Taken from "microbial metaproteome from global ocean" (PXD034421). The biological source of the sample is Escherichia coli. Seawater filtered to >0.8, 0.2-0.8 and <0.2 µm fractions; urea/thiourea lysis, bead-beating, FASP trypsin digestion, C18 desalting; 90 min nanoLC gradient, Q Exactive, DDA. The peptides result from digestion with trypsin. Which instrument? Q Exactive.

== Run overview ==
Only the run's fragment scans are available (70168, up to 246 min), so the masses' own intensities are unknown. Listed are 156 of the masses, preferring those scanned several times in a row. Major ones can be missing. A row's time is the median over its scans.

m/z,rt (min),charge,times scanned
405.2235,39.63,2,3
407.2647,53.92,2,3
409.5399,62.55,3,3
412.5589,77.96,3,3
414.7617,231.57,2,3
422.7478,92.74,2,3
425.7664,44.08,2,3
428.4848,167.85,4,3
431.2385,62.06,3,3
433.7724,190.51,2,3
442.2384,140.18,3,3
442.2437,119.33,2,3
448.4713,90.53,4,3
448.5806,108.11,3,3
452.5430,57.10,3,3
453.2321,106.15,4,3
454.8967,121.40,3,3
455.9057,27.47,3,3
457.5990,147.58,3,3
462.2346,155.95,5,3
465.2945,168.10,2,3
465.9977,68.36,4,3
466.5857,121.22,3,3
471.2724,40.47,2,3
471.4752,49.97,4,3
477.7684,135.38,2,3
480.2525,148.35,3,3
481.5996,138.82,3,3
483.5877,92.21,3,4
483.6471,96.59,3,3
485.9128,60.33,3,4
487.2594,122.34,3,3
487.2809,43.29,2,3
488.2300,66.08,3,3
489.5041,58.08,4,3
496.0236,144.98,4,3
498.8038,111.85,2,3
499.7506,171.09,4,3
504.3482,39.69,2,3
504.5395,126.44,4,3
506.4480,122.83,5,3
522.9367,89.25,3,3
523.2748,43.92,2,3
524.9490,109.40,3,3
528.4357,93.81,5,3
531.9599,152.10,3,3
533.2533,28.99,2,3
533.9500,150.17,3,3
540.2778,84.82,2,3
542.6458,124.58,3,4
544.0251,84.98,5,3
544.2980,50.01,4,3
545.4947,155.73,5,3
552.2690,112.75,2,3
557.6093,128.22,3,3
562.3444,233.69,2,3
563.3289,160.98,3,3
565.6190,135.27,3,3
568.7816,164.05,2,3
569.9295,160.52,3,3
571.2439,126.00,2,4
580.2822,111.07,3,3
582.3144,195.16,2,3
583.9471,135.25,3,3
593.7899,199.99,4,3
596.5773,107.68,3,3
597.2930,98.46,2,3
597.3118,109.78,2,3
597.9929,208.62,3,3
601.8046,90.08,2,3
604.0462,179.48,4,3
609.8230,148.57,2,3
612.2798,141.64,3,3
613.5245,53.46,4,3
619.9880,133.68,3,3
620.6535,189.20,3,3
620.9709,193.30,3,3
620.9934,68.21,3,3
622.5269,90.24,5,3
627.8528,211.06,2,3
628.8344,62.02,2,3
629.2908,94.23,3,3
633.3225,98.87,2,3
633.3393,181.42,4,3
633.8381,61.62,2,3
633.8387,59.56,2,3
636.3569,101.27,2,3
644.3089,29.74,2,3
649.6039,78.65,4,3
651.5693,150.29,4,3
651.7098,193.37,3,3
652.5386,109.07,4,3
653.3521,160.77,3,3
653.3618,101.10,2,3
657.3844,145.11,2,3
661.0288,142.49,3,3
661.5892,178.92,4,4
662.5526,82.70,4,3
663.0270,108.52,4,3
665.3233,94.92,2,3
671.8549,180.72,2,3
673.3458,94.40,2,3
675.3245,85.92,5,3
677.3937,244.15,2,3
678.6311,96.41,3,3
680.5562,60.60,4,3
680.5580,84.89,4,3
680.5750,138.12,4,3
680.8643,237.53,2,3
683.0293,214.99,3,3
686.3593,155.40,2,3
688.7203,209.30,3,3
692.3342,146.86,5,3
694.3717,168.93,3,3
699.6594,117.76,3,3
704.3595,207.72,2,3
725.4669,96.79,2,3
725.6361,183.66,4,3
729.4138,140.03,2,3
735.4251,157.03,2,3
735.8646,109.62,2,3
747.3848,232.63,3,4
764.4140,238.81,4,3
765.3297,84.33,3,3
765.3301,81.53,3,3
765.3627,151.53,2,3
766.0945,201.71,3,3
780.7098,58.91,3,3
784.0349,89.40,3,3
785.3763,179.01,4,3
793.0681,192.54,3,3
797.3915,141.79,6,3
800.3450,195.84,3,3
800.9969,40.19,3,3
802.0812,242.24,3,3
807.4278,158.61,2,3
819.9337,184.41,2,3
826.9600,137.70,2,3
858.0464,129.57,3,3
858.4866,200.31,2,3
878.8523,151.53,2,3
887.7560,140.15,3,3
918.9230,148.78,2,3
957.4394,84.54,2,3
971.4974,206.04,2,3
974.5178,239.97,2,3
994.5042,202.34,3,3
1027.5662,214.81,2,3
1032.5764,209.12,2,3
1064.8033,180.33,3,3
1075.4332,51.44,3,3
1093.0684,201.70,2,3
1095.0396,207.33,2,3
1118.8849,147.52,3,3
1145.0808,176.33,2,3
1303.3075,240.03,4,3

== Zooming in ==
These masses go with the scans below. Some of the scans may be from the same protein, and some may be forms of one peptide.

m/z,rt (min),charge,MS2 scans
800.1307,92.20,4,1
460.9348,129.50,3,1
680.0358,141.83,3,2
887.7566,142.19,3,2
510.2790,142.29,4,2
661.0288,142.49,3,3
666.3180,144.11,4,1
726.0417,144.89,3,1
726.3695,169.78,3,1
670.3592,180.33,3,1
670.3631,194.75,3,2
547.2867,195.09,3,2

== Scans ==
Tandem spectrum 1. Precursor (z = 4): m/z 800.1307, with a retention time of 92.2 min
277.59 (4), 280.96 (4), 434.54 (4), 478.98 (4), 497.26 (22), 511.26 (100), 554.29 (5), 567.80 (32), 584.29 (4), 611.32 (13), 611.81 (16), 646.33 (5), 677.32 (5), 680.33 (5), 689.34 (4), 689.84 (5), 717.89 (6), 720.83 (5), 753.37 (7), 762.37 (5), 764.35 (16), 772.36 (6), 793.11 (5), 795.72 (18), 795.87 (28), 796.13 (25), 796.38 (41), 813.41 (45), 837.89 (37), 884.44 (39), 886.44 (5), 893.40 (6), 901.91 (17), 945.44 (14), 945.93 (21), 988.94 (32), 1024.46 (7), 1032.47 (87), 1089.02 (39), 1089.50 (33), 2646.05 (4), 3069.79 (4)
Proposed sequence: RLLEGEDAHLSSSQFSSGSQSSRDVTSSSR
Probability correct: 90%
Fragment annotation: 511.26 -> b9^2+ | 567.80 -> b10^2+ | 611.32 -> b11^2+ | 611.81 -> b11^2+ M+1 | 677.32 -> y13^2+ | 689.34 -> b13-H2O^2+ | 689.84 -> b13-NH3^2+ | 720.83 -> y14^2+ | 753.37 -> b14-H2O^2+ | 762.37 -> b14^2+ | 764.35 -> y15^2+ | 795.72 -> y23^3+ | 795.87 -> parent-NH3^4+ | 796.13 -> parent-NH3^4+ M+1 | 796.38 -> b7-NH3 | 813.41 -> b7 | 837.89 -> y16^2+ | 884.44 -> b8 | 893.40 -> y17-NH3^2+ | 901.91 -> y17^2+ | 945.44 -> y18^2+ | 945.93 -> y18^2+ M+1 | 988.94 -> y19^2+ | 1032.47 -> y20^2+ | 1089.02 -> y21^2+

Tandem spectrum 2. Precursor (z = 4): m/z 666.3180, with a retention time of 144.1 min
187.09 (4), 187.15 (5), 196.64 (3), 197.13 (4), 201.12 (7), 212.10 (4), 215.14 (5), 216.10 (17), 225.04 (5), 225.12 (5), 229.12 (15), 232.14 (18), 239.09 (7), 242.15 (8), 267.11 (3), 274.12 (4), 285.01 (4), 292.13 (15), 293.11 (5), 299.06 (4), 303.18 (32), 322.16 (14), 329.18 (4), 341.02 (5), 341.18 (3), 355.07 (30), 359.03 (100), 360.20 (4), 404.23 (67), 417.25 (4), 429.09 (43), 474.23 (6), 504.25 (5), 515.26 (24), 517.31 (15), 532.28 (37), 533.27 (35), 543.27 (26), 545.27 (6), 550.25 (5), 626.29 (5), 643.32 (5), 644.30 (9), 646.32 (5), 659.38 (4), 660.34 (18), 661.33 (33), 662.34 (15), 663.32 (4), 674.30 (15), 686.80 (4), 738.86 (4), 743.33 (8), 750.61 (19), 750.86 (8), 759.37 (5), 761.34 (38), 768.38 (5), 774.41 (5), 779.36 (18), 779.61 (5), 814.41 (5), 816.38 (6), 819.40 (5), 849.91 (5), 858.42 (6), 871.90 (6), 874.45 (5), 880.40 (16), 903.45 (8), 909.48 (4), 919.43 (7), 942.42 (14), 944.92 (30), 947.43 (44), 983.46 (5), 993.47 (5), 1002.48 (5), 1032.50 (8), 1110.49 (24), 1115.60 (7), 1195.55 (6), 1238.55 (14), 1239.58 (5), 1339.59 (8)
Proposed sequence: SRTEAESWYQTKYEELQQ(deam)TAGR
Probability correct: 60%
Competing matches: SRTEAESWYQTKYEELQ(deam)QTAGR, probability 40%
Fragment annotation under the best match: 232.14 -> y2 | 242.15 -> internal LQ | 274.12 -> internal SW | 292.13 -> internal YQ | 293.11 -> internal YE | 303.18 -> y3 | 322.16 -> y6-H2O^2+ | 404.23 -> y4 | 474.23 -> b4 | 515.26 -> y5-H2O | 533.27 -> y5 | 545.27 -> b5 | 550.25 -> internal KYEE | 643.32 -> y6-H2O | 644.30 -> y6-NH3 | 646.32 -> a6 | 661.33 -> y6 | 662.34 -> y11^2+ | 674.30 -> b6 | 743.33 -> b7-H2O | 761.34 -> b7 | 768.38 -> y13-NH3^2+ | 774.41 -> y7 | 849.91 -> y14-NH3^2+ | 858.42 -> y14^2+ | 880.40 -> b14^2+ | 903.45 -> y8 | 919.43 -> a8 | 944.92 -> b15^2+ | 947.43 -> b8 | 1032.50 -> y9 | 1110.49 -> b9 | 1195.55 -> y10 | 1238.55 -> b10 | 1339.59 -> b11

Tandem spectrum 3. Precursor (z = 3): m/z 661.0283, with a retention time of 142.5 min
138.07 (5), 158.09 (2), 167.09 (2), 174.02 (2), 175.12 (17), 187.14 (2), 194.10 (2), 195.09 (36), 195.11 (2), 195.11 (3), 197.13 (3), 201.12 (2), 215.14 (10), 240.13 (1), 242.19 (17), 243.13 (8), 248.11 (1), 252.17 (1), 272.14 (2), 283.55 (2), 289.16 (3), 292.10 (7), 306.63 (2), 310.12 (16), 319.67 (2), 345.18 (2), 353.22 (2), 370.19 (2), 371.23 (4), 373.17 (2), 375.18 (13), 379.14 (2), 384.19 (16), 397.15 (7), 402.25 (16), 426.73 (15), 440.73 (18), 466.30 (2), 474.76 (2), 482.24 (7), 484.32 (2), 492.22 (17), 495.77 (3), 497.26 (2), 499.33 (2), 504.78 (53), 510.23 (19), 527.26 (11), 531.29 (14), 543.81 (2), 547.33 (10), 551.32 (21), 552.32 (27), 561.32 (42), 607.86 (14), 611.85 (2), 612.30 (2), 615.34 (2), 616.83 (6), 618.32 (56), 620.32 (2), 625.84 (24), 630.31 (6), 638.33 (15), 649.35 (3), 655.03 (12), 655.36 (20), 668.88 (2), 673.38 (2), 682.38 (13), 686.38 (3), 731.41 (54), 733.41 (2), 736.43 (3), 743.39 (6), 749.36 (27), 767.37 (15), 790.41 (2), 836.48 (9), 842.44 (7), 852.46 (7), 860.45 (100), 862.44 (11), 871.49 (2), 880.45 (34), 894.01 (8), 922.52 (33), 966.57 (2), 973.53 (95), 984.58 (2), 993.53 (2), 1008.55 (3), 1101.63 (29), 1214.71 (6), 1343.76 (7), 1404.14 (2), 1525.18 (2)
Proposed sequence: HGDSLKEIKIEISELNR
Probability correct: 99%
Fragment annotation: 158.09 -> y1-NH3 | 167.09 -> a2 | 175.12 -> y1 | 195.09 -> b2 | 201.12 -> internal SL | 215.14 -> internal EI-CO | 242.19 -> internal LK | 243.13 -> internal EI | 272.14 -> y2-NH3 | 289.16 -> y2 | 292.10 -> b3-H2O | 310.12 -> b3 | 319.67 -> b6^2+ | 353.22 -> internal LKE-H2O | 371.23 -> internal LKE | 373.17 -> internal GDSL | 375.18 -> b7-H2O^2+ | 379.14 -> b4-H2O | 384.19 -> b7^2+ | 397.15 -> b4 | 402.25 -> y3 | 440.73 -> b8^2+ | 482.24 -> a5 | 484.32 -> internal LKEI | 492.22 -> b5-H2O | 495.77 -> b9-H2O^2+ | 504.78 -> b9^2+ | 510.23 -> b5 | 531.29 -> y4 | 551.32 -> y9^2+ | 552.32 -> b10-H2O^2+ | 561.32 -> b10^2+ | 607.86 -> y10^2+ | 615.34 -> y16^3+ | 616.83 -> b11-H2O^2+ | 618.32 -> y5 | 620.32 -> b6-H2O | 625.84 -> b11^2+ | 638.33 -> b6 | 655.03 -> parent-H2O^3+ | 655.36 -> parent-NH3^3+ | 673.38 -> b12-H2O^2+ | 682.38 -> b12^2+ | 731.41 -> y6 | 736.43 -> y12^2+ | 749.36 -> b7-H2O | 767.37 -> b7 | 836.48 -> y14^2+ | 842.44 -> y7-H2O | 852.46 -> a8 | 860.45 -> y7 | 862.44 -> b8-H2O | 880.45 -> b8 | 894.01 -> y15^2+ | 922.52 -> y16^2+ | 973.53 -> y8 | 1008.55 -> b9 | 1101.63 -> y9 | 1214.71 -> y10 | 1343.76 -> y11

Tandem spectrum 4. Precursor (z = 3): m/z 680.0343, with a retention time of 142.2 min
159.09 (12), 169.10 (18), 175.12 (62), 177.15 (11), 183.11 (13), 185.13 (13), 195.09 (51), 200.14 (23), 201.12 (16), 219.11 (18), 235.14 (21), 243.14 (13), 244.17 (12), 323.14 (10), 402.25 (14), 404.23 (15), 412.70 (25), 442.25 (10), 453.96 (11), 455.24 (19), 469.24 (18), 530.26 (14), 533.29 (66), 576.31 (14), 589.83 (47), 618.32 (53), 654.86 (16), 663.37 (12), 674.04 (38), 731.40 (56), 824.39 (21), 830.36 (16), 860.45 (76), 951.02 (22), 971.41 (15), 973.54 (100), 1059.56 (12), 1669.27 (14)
Against scan 3, this peptide measures about 57.02 Da heavier. Recurring here: scan 3's b2, y1, y3, y5, y6, y7 and y8. Moved by the same mass, divided by the ion's charge: scan 3's b7 to 824.39, b7^2+ to 412.70, b8^2+ to 469.24, b9^2+ to 533.29, b10^2+ to 589.83.
Proposed sequence: HGDSLK(cam)EIKIEISELNR
Probability correct: 55%
Competing matches: HGDSLKE(cam)IKIEISELNR, probability 10%; HGD(cam)SLKEIKIEISELNR, probability 10%
Fragment annotation under the best match: 175.12 -> y1 | 183.11 -> internal SL-H2O | 195.09 -> b2 | 201.12 -> internal SL | 243.14 -> internal EI | 402.25 -> y3 | 412.70 -> b7^2+ | 469.24 -> b8^2+ | 533.29 -> b9^2+ | 589.83 -> b10^2+ | 618.32 -> y5 | 663.37 -> y11-H2O^2+ | 674.04 -> parent-H2O^3+ | 731.40 -> y6 | 824.39 -> b7 | 860.45 -> y7 | 951.02 -> y16^2+ | 973.54 -> y8

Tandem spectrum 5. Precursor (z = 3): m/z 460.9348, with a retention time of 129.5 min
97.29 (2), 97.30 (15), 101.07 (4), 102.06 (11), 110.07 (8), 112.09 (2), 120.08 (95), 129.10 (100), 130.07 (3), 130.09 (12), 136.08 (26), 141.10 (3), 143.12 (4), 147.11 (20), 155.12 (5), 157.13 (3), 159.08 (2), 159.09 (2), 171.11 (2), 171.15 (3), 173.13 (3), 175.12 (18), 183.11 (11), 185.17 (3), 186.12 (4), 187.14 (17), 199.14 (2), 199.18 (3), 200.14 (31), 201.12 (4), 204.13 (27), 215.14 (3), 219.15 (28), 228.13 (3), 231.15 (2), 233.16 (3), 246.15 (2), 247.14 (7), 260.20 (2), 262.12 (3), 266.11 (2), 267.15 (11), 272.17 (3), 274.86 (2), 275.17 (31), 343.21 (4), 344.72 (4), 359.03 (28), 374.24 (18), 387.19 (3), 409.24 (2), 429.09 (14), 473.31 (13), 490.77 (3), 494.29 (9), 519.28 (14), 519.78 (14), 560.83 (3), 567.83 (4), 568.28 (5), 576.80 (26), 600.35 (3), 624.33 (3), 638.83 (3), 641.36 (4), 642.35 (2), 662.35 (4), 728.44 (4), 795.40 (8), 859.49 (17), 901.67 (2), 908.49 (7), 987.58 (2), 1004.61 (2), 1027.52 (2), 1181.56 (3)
Proposed sequence: VFFKGSELVVAGK
Probability correct: 99%
Source protein: Inter-alpha-trypsin inhibitor heavy chain H4 (ITIH4, Q3T052, Bos taurus), a common contaminant
Fragment annotation: 102.06 -> imm(E) | 120.08 -> imm(F) | 129.10 -> y1-H2O | 130.09 -> y1-NH3 | 147.11 -> y1 | 186.12 -> y2-H2O | 204.13 -> y2 | 219.15 -> a2 | 228.13 -> internal VAG | 247.14 -> b2 | 275.17 -> y3 | 374.24 -> y4 | 387.19 -> internal GSEL | 473.31 -> y5 | 494.29 -> y10^2+ | 567.83 -> y11^2+ | 641.36 -> y12^2+ | 795.40 -> b7 | 859.49 -> y9 | 908.49 -> b8 | 987.58 -> y10

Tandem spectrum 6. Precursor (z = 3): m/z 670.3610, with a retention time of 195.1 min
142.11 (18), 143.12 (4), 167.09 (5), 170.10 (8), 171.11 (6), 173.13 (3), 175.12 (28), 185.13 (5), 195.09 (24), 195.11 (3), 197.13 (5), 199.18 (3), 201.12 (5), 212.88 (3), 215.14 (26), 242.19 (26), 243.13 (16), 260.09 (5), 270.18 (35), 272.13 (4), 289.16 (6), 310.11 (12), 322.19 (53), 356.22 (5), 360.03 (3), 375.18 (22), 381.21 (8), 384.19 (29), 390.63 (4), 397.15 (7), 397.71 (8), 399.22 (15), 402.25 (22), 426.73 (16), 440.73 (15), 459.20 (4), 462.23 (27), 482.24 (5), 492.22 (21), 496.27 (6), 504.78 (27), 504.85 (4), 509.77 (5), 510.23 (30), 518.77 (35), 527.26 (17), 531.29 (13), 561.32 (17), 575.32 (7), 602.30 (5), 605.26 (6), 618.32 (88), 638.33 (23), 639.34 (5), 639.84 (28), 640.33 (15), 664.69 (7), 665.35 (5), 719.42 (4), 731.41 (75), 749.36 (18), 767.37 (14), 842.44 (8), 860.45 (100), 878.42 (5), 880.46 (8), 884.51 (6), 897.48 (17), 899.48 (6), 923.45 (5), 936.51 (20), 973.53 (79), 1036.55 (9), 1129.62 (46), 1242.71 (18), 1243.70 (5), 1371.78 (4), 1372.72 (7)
Against scan 3, this peptide measures about 28.00 Da heavier. Recurring here: scan 3's y1, y2, y3, y4, y5, y6, y7 and y8. Shifted by that mass, divided by the ion's charge: scan 3's b9 to 1036.55, b9^2+ to 518.77, b10^2+ to 575.32, b11^2+ to 639.84, y9 to 1129.62.
Proposed sequence: HGDSLKEIK(fo)IEISELNR
Probability correct: 90%
Fragment annotation: 167.09 -> a2 | 173.13 -> internal SL-CO | 175.12 -> y1 | 195.09 -> b2 | 201.12 -> internal SL | 215.14 -> internal EI-CO | 242.19 -> internal LK | 243.13 -> internal EI | 260.09 -> internal GDS | 270.18 -> internal IK(fo) | 272.13 -> y2-NH3 | 289.16 -> y2 | 310.11 -> b3 | 356.22 -> internal IEI | 375.18 -> b7-H2O^2+ | 381.21 -> internal EIK(fo)-H2O | 384.19 -> b7^2+ | 397.15 -> b4 | 399.22 -> internal EIK(fo) | 402.25 -> y3 | 440.73 -> b8^2+ | 482.24 -> a5 | 492.22 -> b5-H2O | 509.77 -> b9-H2O^2+ | 510.23 -> b5 | 518.77 -> b9^2+ | 531.29 -> y4 | 575.32 -> b10^2+ | 618.32 -> y5 | 638.33 -> b6 | 639.84 -> b11^2+ | 664.69 -> parent-NH3^3+ | 731.41 -> y6 | 749.36 -> b7-H2O | 767.37 -> b7 | 842.44 -> y7-H2O | 860.45 -> y7 | 880.46 -> b8 | 899.48 -> y15-NH3^2+ | 936.51 -> y16^2+ | 973.53 -> y8 | 1036.55 -> b9 | 1129.62 -> y9 | 1242.71 -> y10

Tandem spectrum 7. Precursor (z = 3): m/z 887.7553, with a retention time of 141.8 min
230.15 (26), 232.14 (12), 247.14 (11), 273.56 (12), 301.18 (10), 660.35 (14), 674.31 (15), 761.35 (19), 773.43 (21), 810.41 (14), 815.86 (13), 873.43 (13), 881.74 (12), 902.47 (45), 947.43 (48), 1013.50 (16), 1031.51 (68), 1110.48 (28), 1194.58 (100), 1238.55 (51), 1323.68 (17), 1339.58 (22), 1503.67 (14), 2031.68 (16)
Proposed sequence: SRTEAESWYQTKYEELQQTAGR
Probability correct: 99%
Fragment annotation: 230.15 -> internal TK | 232.14 -> y2 | 660.35 -> y6 | 674.31 -> b6 | 761.35 -> b7 | 773.43 -> y7 | 815.86 -> b13^2+ | 881.74 -> parent-H2O^3+ | 902.47 -> y8 | 947.43 -> b8 | 1013.50 -> y9-H2O | 1031.51 -> y9 | 1110.48 -> b9 | 1194.58 -> y10 | 1238.55 -> b10 | 1339.58 -> b11

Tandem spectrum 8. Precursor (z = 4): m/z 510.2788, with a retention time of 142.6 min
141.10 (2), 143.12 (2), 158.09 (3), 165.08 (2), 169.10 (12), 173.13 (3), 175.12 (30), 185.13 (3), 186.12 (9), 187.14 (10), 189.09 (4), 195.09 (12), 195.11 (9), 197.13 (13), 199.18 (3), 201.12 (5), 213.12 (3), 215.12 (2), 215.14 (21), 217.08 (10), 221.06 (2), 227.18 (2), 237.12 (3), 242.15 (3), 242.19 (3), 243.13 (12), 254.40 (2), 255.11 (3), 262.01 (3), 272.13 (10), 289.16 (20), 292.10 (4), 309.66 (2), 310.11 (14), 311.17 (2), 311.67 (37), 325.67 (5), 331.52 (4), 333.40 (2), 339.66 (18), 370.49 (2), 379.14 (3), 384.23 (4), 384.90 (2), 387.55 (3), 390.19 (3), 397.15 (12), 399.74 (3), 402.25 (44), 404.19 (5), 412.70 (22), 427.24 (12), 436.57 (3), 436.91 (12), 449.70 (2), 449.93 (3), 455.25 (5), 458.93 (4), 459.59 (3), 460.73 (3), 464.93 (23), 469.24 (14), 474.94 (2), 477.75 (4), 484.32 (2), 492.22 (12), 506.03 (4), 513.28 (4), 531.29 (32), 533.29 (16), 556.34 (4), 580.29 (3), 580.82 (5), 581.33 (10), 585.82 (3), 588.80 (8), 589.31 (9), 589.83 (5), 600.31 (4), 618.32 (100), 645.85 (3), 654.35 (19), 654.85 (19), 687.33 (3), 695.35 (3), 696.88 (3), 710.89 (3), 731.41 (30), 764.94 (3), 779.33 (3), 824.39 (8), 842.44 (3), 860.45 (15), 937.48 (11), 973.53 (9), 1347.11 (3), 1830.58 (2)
Relative to scan 3, the neutral mass is about 57.02 Da heavier. Shared peaks include that scan's y1, y2, y3, y4, y5, y6, y7 and y8. Moved by the same mass, divided by the ion's charge: that scan's b6 to 695.35, b7 to 824.39, b7^2+ to 412.70, b8 to 937.48, b8^2+ to 469.24.
Proposed sequence: HGDSLK(cam)EIKIEISELNR
Probability correct: 85%
Fragment annotation: 158.09 -> y1-NH3 | 173.13 -> internal SL-CO | 175.12 -> y1 | 189.09 -> internal SE-CO | 195.09 -> b2 | 201.12 -> internal SL | 215.14 -> internal EI-CO | 217.08 -> internal SE | 242.19 -> internal IK | 243.13 -> internal EI | 272.13 -> y2-NH3 | 289.16 -> y2 | 292.10 -> b3-H2O | 309.66 -> y5^2+ | 310.11 -> b3 | 339.66 -> b6-NH3^2+ | 379.14 -> b4-H2O | 397.15 -> b4 | 402.25 -> y3 | 404.19 -> b7-NH3^2+ | 412.70 -> b7^2+ | 436.57 -> b11^3+ | 460.73 -> b8-NH3^2+ | 469.24 -> b8^2+ | 492.22 -> b5-H2O | 506.03 -> parent-NH3^4+ | 513.28 -> y4-H2O | 531.29 -> y4 | 533.29 -> b9^2+ | 580.82 -> b10-H2O^2+ | 589.83 -> b10^2+ | 600.31 -> y5-H2O | 618.32 -> y5 | 654.35 -> b11^2+ | 654.85 -> b11^2+ M+1 | 695.35 -> b6 | 731.41 -> y6 | 764.94 -> y12^2+ | 824.39 -> b7 | 842.44 -> y7-H2O | 860.45 -> y7 | 937.48 -> b8 | 973.53 -> y8

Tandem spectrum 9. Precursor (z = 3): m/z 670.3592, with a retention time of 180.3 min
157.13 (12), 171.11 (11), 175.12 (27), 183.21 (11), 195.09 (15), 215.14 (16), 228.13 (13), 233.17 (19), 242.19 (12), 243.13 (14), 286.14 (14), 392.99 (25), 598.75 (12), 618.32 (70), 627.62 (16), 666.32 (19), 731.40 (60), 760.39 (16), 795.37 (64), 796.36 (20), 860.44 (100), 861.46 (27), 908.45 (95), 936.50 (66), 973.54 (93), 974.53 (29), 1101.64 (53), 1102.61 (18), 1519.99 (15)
The same precursor as scan 6, but 15 min earlier. A modification may sit on another residue here, which would move the fragments between the two sites. Recurring here: that scan's b2, y1, y5, y6, y7, y8 and y16^2+.
Proposed sequence: HGDSLK(fo)EIKIEISELNR
Probability correct: 90%
Fragment annotation: 175.12 -> y1 | 195.09 -> b2 | 215.14 -> internal EI-CO | 228.13 -> internal LN | 242.19 -> internal IK | 243.13 -> internal EI | 286.14 -> internal K(fo)E | 618.32 -> y5 | 666.32 -> b6 | 731.40 -> y6 | 795.37 -> b7 | 860.44 -> y7 | 908.45 -> b8 | 936.50 -> y16^2+ | 973.54 -> y8 | 1101.64 -> y9

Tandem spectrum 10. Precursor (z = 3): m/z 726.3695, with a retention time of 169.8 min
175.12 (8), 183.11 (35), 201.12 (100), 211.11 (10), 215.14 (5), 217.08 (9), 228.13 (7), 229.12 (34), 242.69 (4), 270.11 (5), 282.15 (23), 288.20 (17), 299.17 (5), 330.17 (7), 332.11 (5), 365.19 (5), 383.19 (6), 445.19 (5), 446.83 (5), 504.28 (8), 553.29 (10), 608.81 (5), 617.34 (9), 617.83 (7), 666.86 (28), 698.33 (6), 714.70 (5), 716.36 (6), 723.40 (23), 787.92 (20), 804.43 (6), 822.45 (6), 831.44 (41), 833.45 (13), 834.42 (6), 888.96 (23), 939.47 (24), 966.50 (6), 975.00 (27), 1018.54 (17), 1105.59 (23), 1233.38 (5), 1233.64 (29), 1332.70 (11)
Proposed sequence: EVATN(deam)SELVQSGKSEISELR
Probability correct: 99%
Fragment annotation: 175.12 -> y1 | 201.12 -> a2 | 211.11 -> b2-H2O | 217.08 -> internal TN(deam) | 228.13 -> internal VQ | 229.12 -> b2 | 282.15 -> b3-H2O | 288.20 -> y2 | 330.17 -> internal SEL | 332.11 -> internal N(deam)SE | 365.19 -> y6-NH3^2+ | 383.19 -> b4-H2O | 445.19 -> internal N(deam)SEL | 504.28 -> y4 | 553.29 -> y10^2+ | 608.81 -> y11-NH3^2+ | 617.34 -> y11^2+ | 666.86 -> y12^2+ | 716.36 -> b14^2+ | 723.40 -> y13^2+ | 787.92 -> y14^2+ | 822.45 -> y15-H2O^2+ | 831.44 -> y15^2+ | 833.45 -> y7 | 888.96 -> y16^2+ | 939.47 -> y17^2+ | 975.00 -> y18^2+ | 1018.54 -> y9 | 1105.59 -> y10 | 1233.64 -> y11 | 1332.70 -> y12

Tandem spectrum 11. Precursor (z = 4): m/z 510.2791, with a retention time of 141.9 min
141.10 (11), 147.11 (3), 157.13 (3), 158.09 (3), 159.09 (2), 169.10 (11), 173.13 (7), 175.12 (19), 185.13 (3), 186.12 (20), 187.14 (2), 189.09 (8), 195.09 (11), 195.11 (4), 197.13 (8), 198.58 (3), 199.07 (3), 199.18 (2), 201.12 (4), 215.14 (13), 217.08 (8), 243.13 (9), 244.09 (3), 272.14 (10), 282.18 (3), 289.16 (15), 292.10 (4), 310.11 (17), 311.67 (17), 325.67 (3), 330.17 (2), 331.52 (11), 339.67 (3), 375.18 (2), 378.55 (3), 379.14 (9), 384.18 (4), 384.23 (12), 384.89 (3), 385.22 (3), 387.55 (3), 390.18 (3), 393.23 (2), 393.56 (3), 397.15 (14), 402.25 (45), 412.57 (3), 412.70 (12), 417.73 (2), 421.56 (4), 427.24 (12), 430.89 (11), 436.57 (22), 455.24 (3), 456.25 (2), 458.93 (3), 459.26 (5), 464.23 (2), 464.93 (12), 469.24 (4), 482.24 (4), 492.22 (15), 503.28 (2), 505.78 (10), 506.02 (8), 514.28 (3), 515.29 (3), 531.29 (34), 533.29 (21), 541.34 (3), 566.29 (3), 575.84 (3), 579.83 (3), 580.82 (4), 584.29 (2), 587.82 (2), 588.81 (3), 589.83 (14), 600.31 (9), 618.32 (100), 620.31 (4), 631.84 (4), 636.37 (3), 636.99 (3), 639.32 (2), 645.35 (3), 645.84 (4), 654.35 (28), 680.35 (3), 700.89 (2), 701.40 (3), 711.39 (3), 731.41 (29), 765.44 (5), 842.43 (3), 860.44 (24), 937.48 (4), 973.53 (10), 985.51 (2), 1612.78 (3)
The same precursor as scan 8. A modification may sit on another residue here, which would move the fragments between the two sites. The peaks in common include that scan's y1, y2, y3, y4, y5, y6, y7 and y8.
Proposed sequence: HGDSLKEIK(cam)IEISELNR
Probability correct: 60%
Competing matches: HGDSLKE(cam)IKIEISELNR, probability 10%
Fragment annotation under the best match: 158.09 -> y1-NH3 | 173.13 -> internal SL-CO | 175.12 -> y1 | 189.09 -> internal SE-CO | 195.09 -> b2 | 199.07 -> internal SE-H2O | 201.12 -> internal SL | 215.14 -> internal EI-CO | 217.08 -> internal SE | 243.13 -> internal EI | 272.14 -> y2-NH3 | 289.16 -> y2 | 292.10 -> b3-H2O | 310.11 -> b3 | 330.17 -> internal EIS | 375.18 -> b7-H2O^2+ | 379.14 -> b4-H2O | 384.18 -> b7^2+ | 385.22 -> y3-NH3 | 393.56 -> b10^3+ | 397.15 -> b4 | 402.25 -> y3 | 436.57 -> b11^3+ | 492.22 -> b5-H2O | 503.28 -> b13^3+ | 505.78 -> parent-H2O^4+ | 506.02 -> parent-NH3^4+ | 531.29 -> y4 | 533.29 -> b9^2+ | 541.34 -> internal EIK(cam)I | 579.83 -> y9^2+ | 580.82 -> b10-H2O^2+ | 589.83 -> b10^2+ | 600.31 -> y5-H2O | 618.32 -> y5 | 620.31 -> b6-H2O | 636.37 -> y10^2+ | 645.35 -> b11-H2O^2+ | 645.84 -> b11-NH3^2+ | 654.35 -> b11^2+ | 700.89 -> y11^2+ | 701.40 -> y11^2+ M+1 | 731.41 -> y6 | 842.43 -> y7-H2O | 860.44 -> y7 | 973.53 -> y8

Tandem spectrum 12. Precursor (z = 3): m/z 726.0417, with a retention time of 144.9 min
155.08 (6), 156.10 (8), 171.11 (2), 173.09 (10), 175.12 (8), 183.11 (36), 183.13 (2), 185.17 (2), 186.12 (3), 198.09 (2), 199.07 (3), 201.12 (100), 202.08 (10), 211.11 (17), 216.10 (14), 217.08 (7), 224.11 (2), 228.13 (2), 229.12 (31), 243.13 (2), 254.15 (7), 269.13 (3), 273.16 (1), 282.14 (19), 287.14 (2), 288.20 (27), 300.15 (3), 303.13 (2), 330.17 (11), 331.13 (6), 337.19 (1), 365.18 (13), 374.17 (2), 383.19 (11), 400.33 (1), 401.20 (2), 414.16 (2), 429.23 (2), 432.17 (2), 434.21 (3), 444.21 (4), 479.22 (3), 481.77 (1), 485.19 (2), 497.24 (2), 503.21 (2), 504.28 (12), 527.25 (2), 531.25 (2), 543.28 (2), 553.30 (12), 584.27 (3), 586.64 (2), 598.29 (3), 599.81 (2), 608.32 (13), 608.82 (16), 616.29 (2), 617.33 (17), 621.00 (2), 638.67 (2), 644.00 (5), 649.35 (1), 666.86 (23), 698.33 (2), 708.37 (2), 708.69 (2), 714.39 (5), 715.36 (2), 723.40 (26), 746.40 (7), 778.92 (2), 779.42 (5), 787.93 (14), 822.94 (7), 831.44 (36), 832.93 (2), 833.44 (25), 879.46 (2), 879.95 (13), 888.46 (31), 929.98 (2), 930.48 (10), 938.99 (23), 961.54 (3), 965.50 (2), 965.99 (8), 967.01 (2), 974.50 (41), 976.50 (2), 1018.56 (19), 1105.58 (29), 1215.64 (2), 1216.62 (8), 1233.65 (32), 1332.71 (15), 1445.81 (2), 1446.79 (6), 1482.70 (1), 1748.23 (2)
Against scan 10, this peptide measures about 0.98 Da lighter. Recurring here: that scan's y10^2+, y11, y11^2+, y12, y12^2+, y13^2+, y14^2+ and y15^2+. Shifted by that mass, divided by the ion's charge: scan 10's y16^2+ to 888.46, y17^2+ to 938.99, y18^2+ to 974.50.
Proposed sequence: EVATNSELVQSGKSEISELR
Probability correct: 99%
Fragment annotation: 155.08 -> internal AT-H2O | 171.11 -> internal VA | 173.09 -> internal AT | 175.12 -> y1 | 186.12 -> internal GK | 198.09 -> internal TN-H2O | 199.07 -> internal SE-H2O | 201.12 -> a2 | 202.08 -> internal NS | 211.11 -> b2-H2O | 216.10 -> internal TN | 217.08 -> internal SE | 228.13 -> internal VQ | 229.12 -> b2 | 243.13 -> internal EL | 269.13 -> internal ATN-H2O | 273.16 -> internal SGK | 282.14 -> b3-H2O | 287.14 -> internal ATN | 288.20 -> y2 | 300.15 -> b3 | 303.13 -> internal TNS | 330.17 -> internal SEL | 331.13 -> internal NSE | 374.17 -> internal ATNS | 383.19 -> b4-H2O | 401.20 -> b4 | 429.23 -> internal SELV | 432.17 -> internal TNSE | 444.21 -> internal NSEL | 497.24 -> b5-H2O | 504.28 -> y4 | 553.30 -> y10^2+ | 584.27 -> b6-H2O | 608.32 -> y11-H2O^2+ | 608.82 -> y11-NH3^2+ | 617.33 -> y11^2+ | 666.86 -> y12^2+ | 714.39 -> y13-H2O^2+ | 723.40 -> y13^2+ | 746.40 -> y6 | 778.92 -> y14-H2O^2+ | 787.93 -> y14^2+ | 822.94 -> y15-NH3^2+ | 831.44 -> y15^2+ | 833.44 -> y7 | 879.46 -> y16-H2O^2+ | 879.95 -> y16-NH3^2+ | 888.46 -> y16^2+ | 929.98 -> y17-H2O^2+ | 930.48 -> y17-NH3^2+ | 938.99 -> y17^2+ | 961.54 -> y8 | 965.50 -> y18-H2O^2+ | 965.99 -> y18-NH3^2+ | 974.50 -> y18^2+ | 1018.56 -> y9 | 1105.58 -> y10 | 1215.64 -> y11-H2O | 1216.62 -> y11-NH3 | 1233.65 -> y11 | 1332.71 -> y12 | 1445.81 -> y13

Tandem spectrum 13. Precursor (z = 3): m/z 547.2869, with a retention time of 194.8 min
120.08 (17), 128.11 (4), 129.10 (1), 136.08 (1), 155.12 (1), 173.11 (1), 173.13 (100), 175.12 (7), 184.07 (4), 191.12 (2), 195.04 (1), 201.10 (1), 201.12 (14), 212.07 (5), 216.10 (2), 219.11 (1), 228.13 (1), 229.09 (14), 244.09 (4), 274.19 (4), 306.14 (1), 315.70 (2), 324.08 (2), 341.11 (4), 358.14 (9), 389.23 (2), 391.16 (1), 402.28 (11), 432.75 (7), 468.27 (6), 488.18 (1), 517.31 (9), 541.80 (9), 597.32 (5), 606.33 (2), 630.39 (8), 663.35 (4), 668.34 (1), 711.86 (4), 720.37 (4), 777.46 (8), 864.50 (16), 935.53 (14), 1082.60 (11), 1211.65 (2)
Proposed sequence: SLNNQ(deam)FASFIDKVR
Probability correct: 95%
Fragment annotation: 120.08 -> imm(F) | 173.13 -> a2 | 175.12 -> y1 | 191.12 -> internal FA-CO | 201.10 -> internal NN-CO | 201.12 -> b2 | 216.10 -> internal NQ(deam)-CO | 219.11 -> internal FA | 228.13 -> internal LN | 229.09 -> internal NN | 244.09 -> internal NQ(deam) | 274.19 -> y2 | 306.14 -> internal FAS | 315.70 -> y5^2+ | 358.14 -> internal NNQ(deam) | 389.23 -> y6^2+ | 391.16 -> internal NQ(deam)F | 402.28 -> y3 | 432.75 -> y7^2+ | 468.27 -> y8^2+ | 517.31 -> y4 | 541.80 -> y9^2+ | 597.32 -> y10-H2O^2+ | 606.33 -> y10^2+ | 630.39 -> y5 | 663.35 -> y11^2+ | 711.86 -> y12-NH3^2+ | 720.37 -> y12^2+ | 777.46 -> y6 | 864.50 -> y7 | 935.53 -> y8 | 1082.60 -> y9 | 1211.65 -> y10

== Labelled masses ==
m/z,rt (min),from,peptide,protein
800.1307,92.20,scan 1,RLLEGEDAHLSSSQFSSGSQSSRDVTSSSR,-
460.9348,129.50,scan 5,VFFKGSELVVAGK,"ITIH4 of Bos taurus, a contaminant"
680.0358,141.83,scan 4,HGDSLK(cam)EIKIEISELNR (uncertain),-
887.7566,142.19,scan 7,SRTEAESWYQTKYEELQQTAGR,-
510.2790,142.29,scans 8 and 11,HGDSLK(cam)EIKIEISELNR,-
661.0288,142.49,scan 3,HGDSLKEIKIEISELNR,-
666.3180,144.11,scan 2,SRTEAESWYQTKYEELQQ(deam)TAGR (site uncertain),-
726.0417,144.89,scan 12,EVATNSELVQSGKSEISELR,-
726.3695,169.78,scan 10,EVATN(deam)SELVQSGKSEISELR,-
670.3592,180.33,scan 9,HGDSLK(fo)EIKIEISELNR,-
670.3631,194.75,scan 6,HGDSLKEIK(fo)IEISELNR,-
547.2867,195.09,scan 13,SLNNQ(deam)FASFIDKVR,-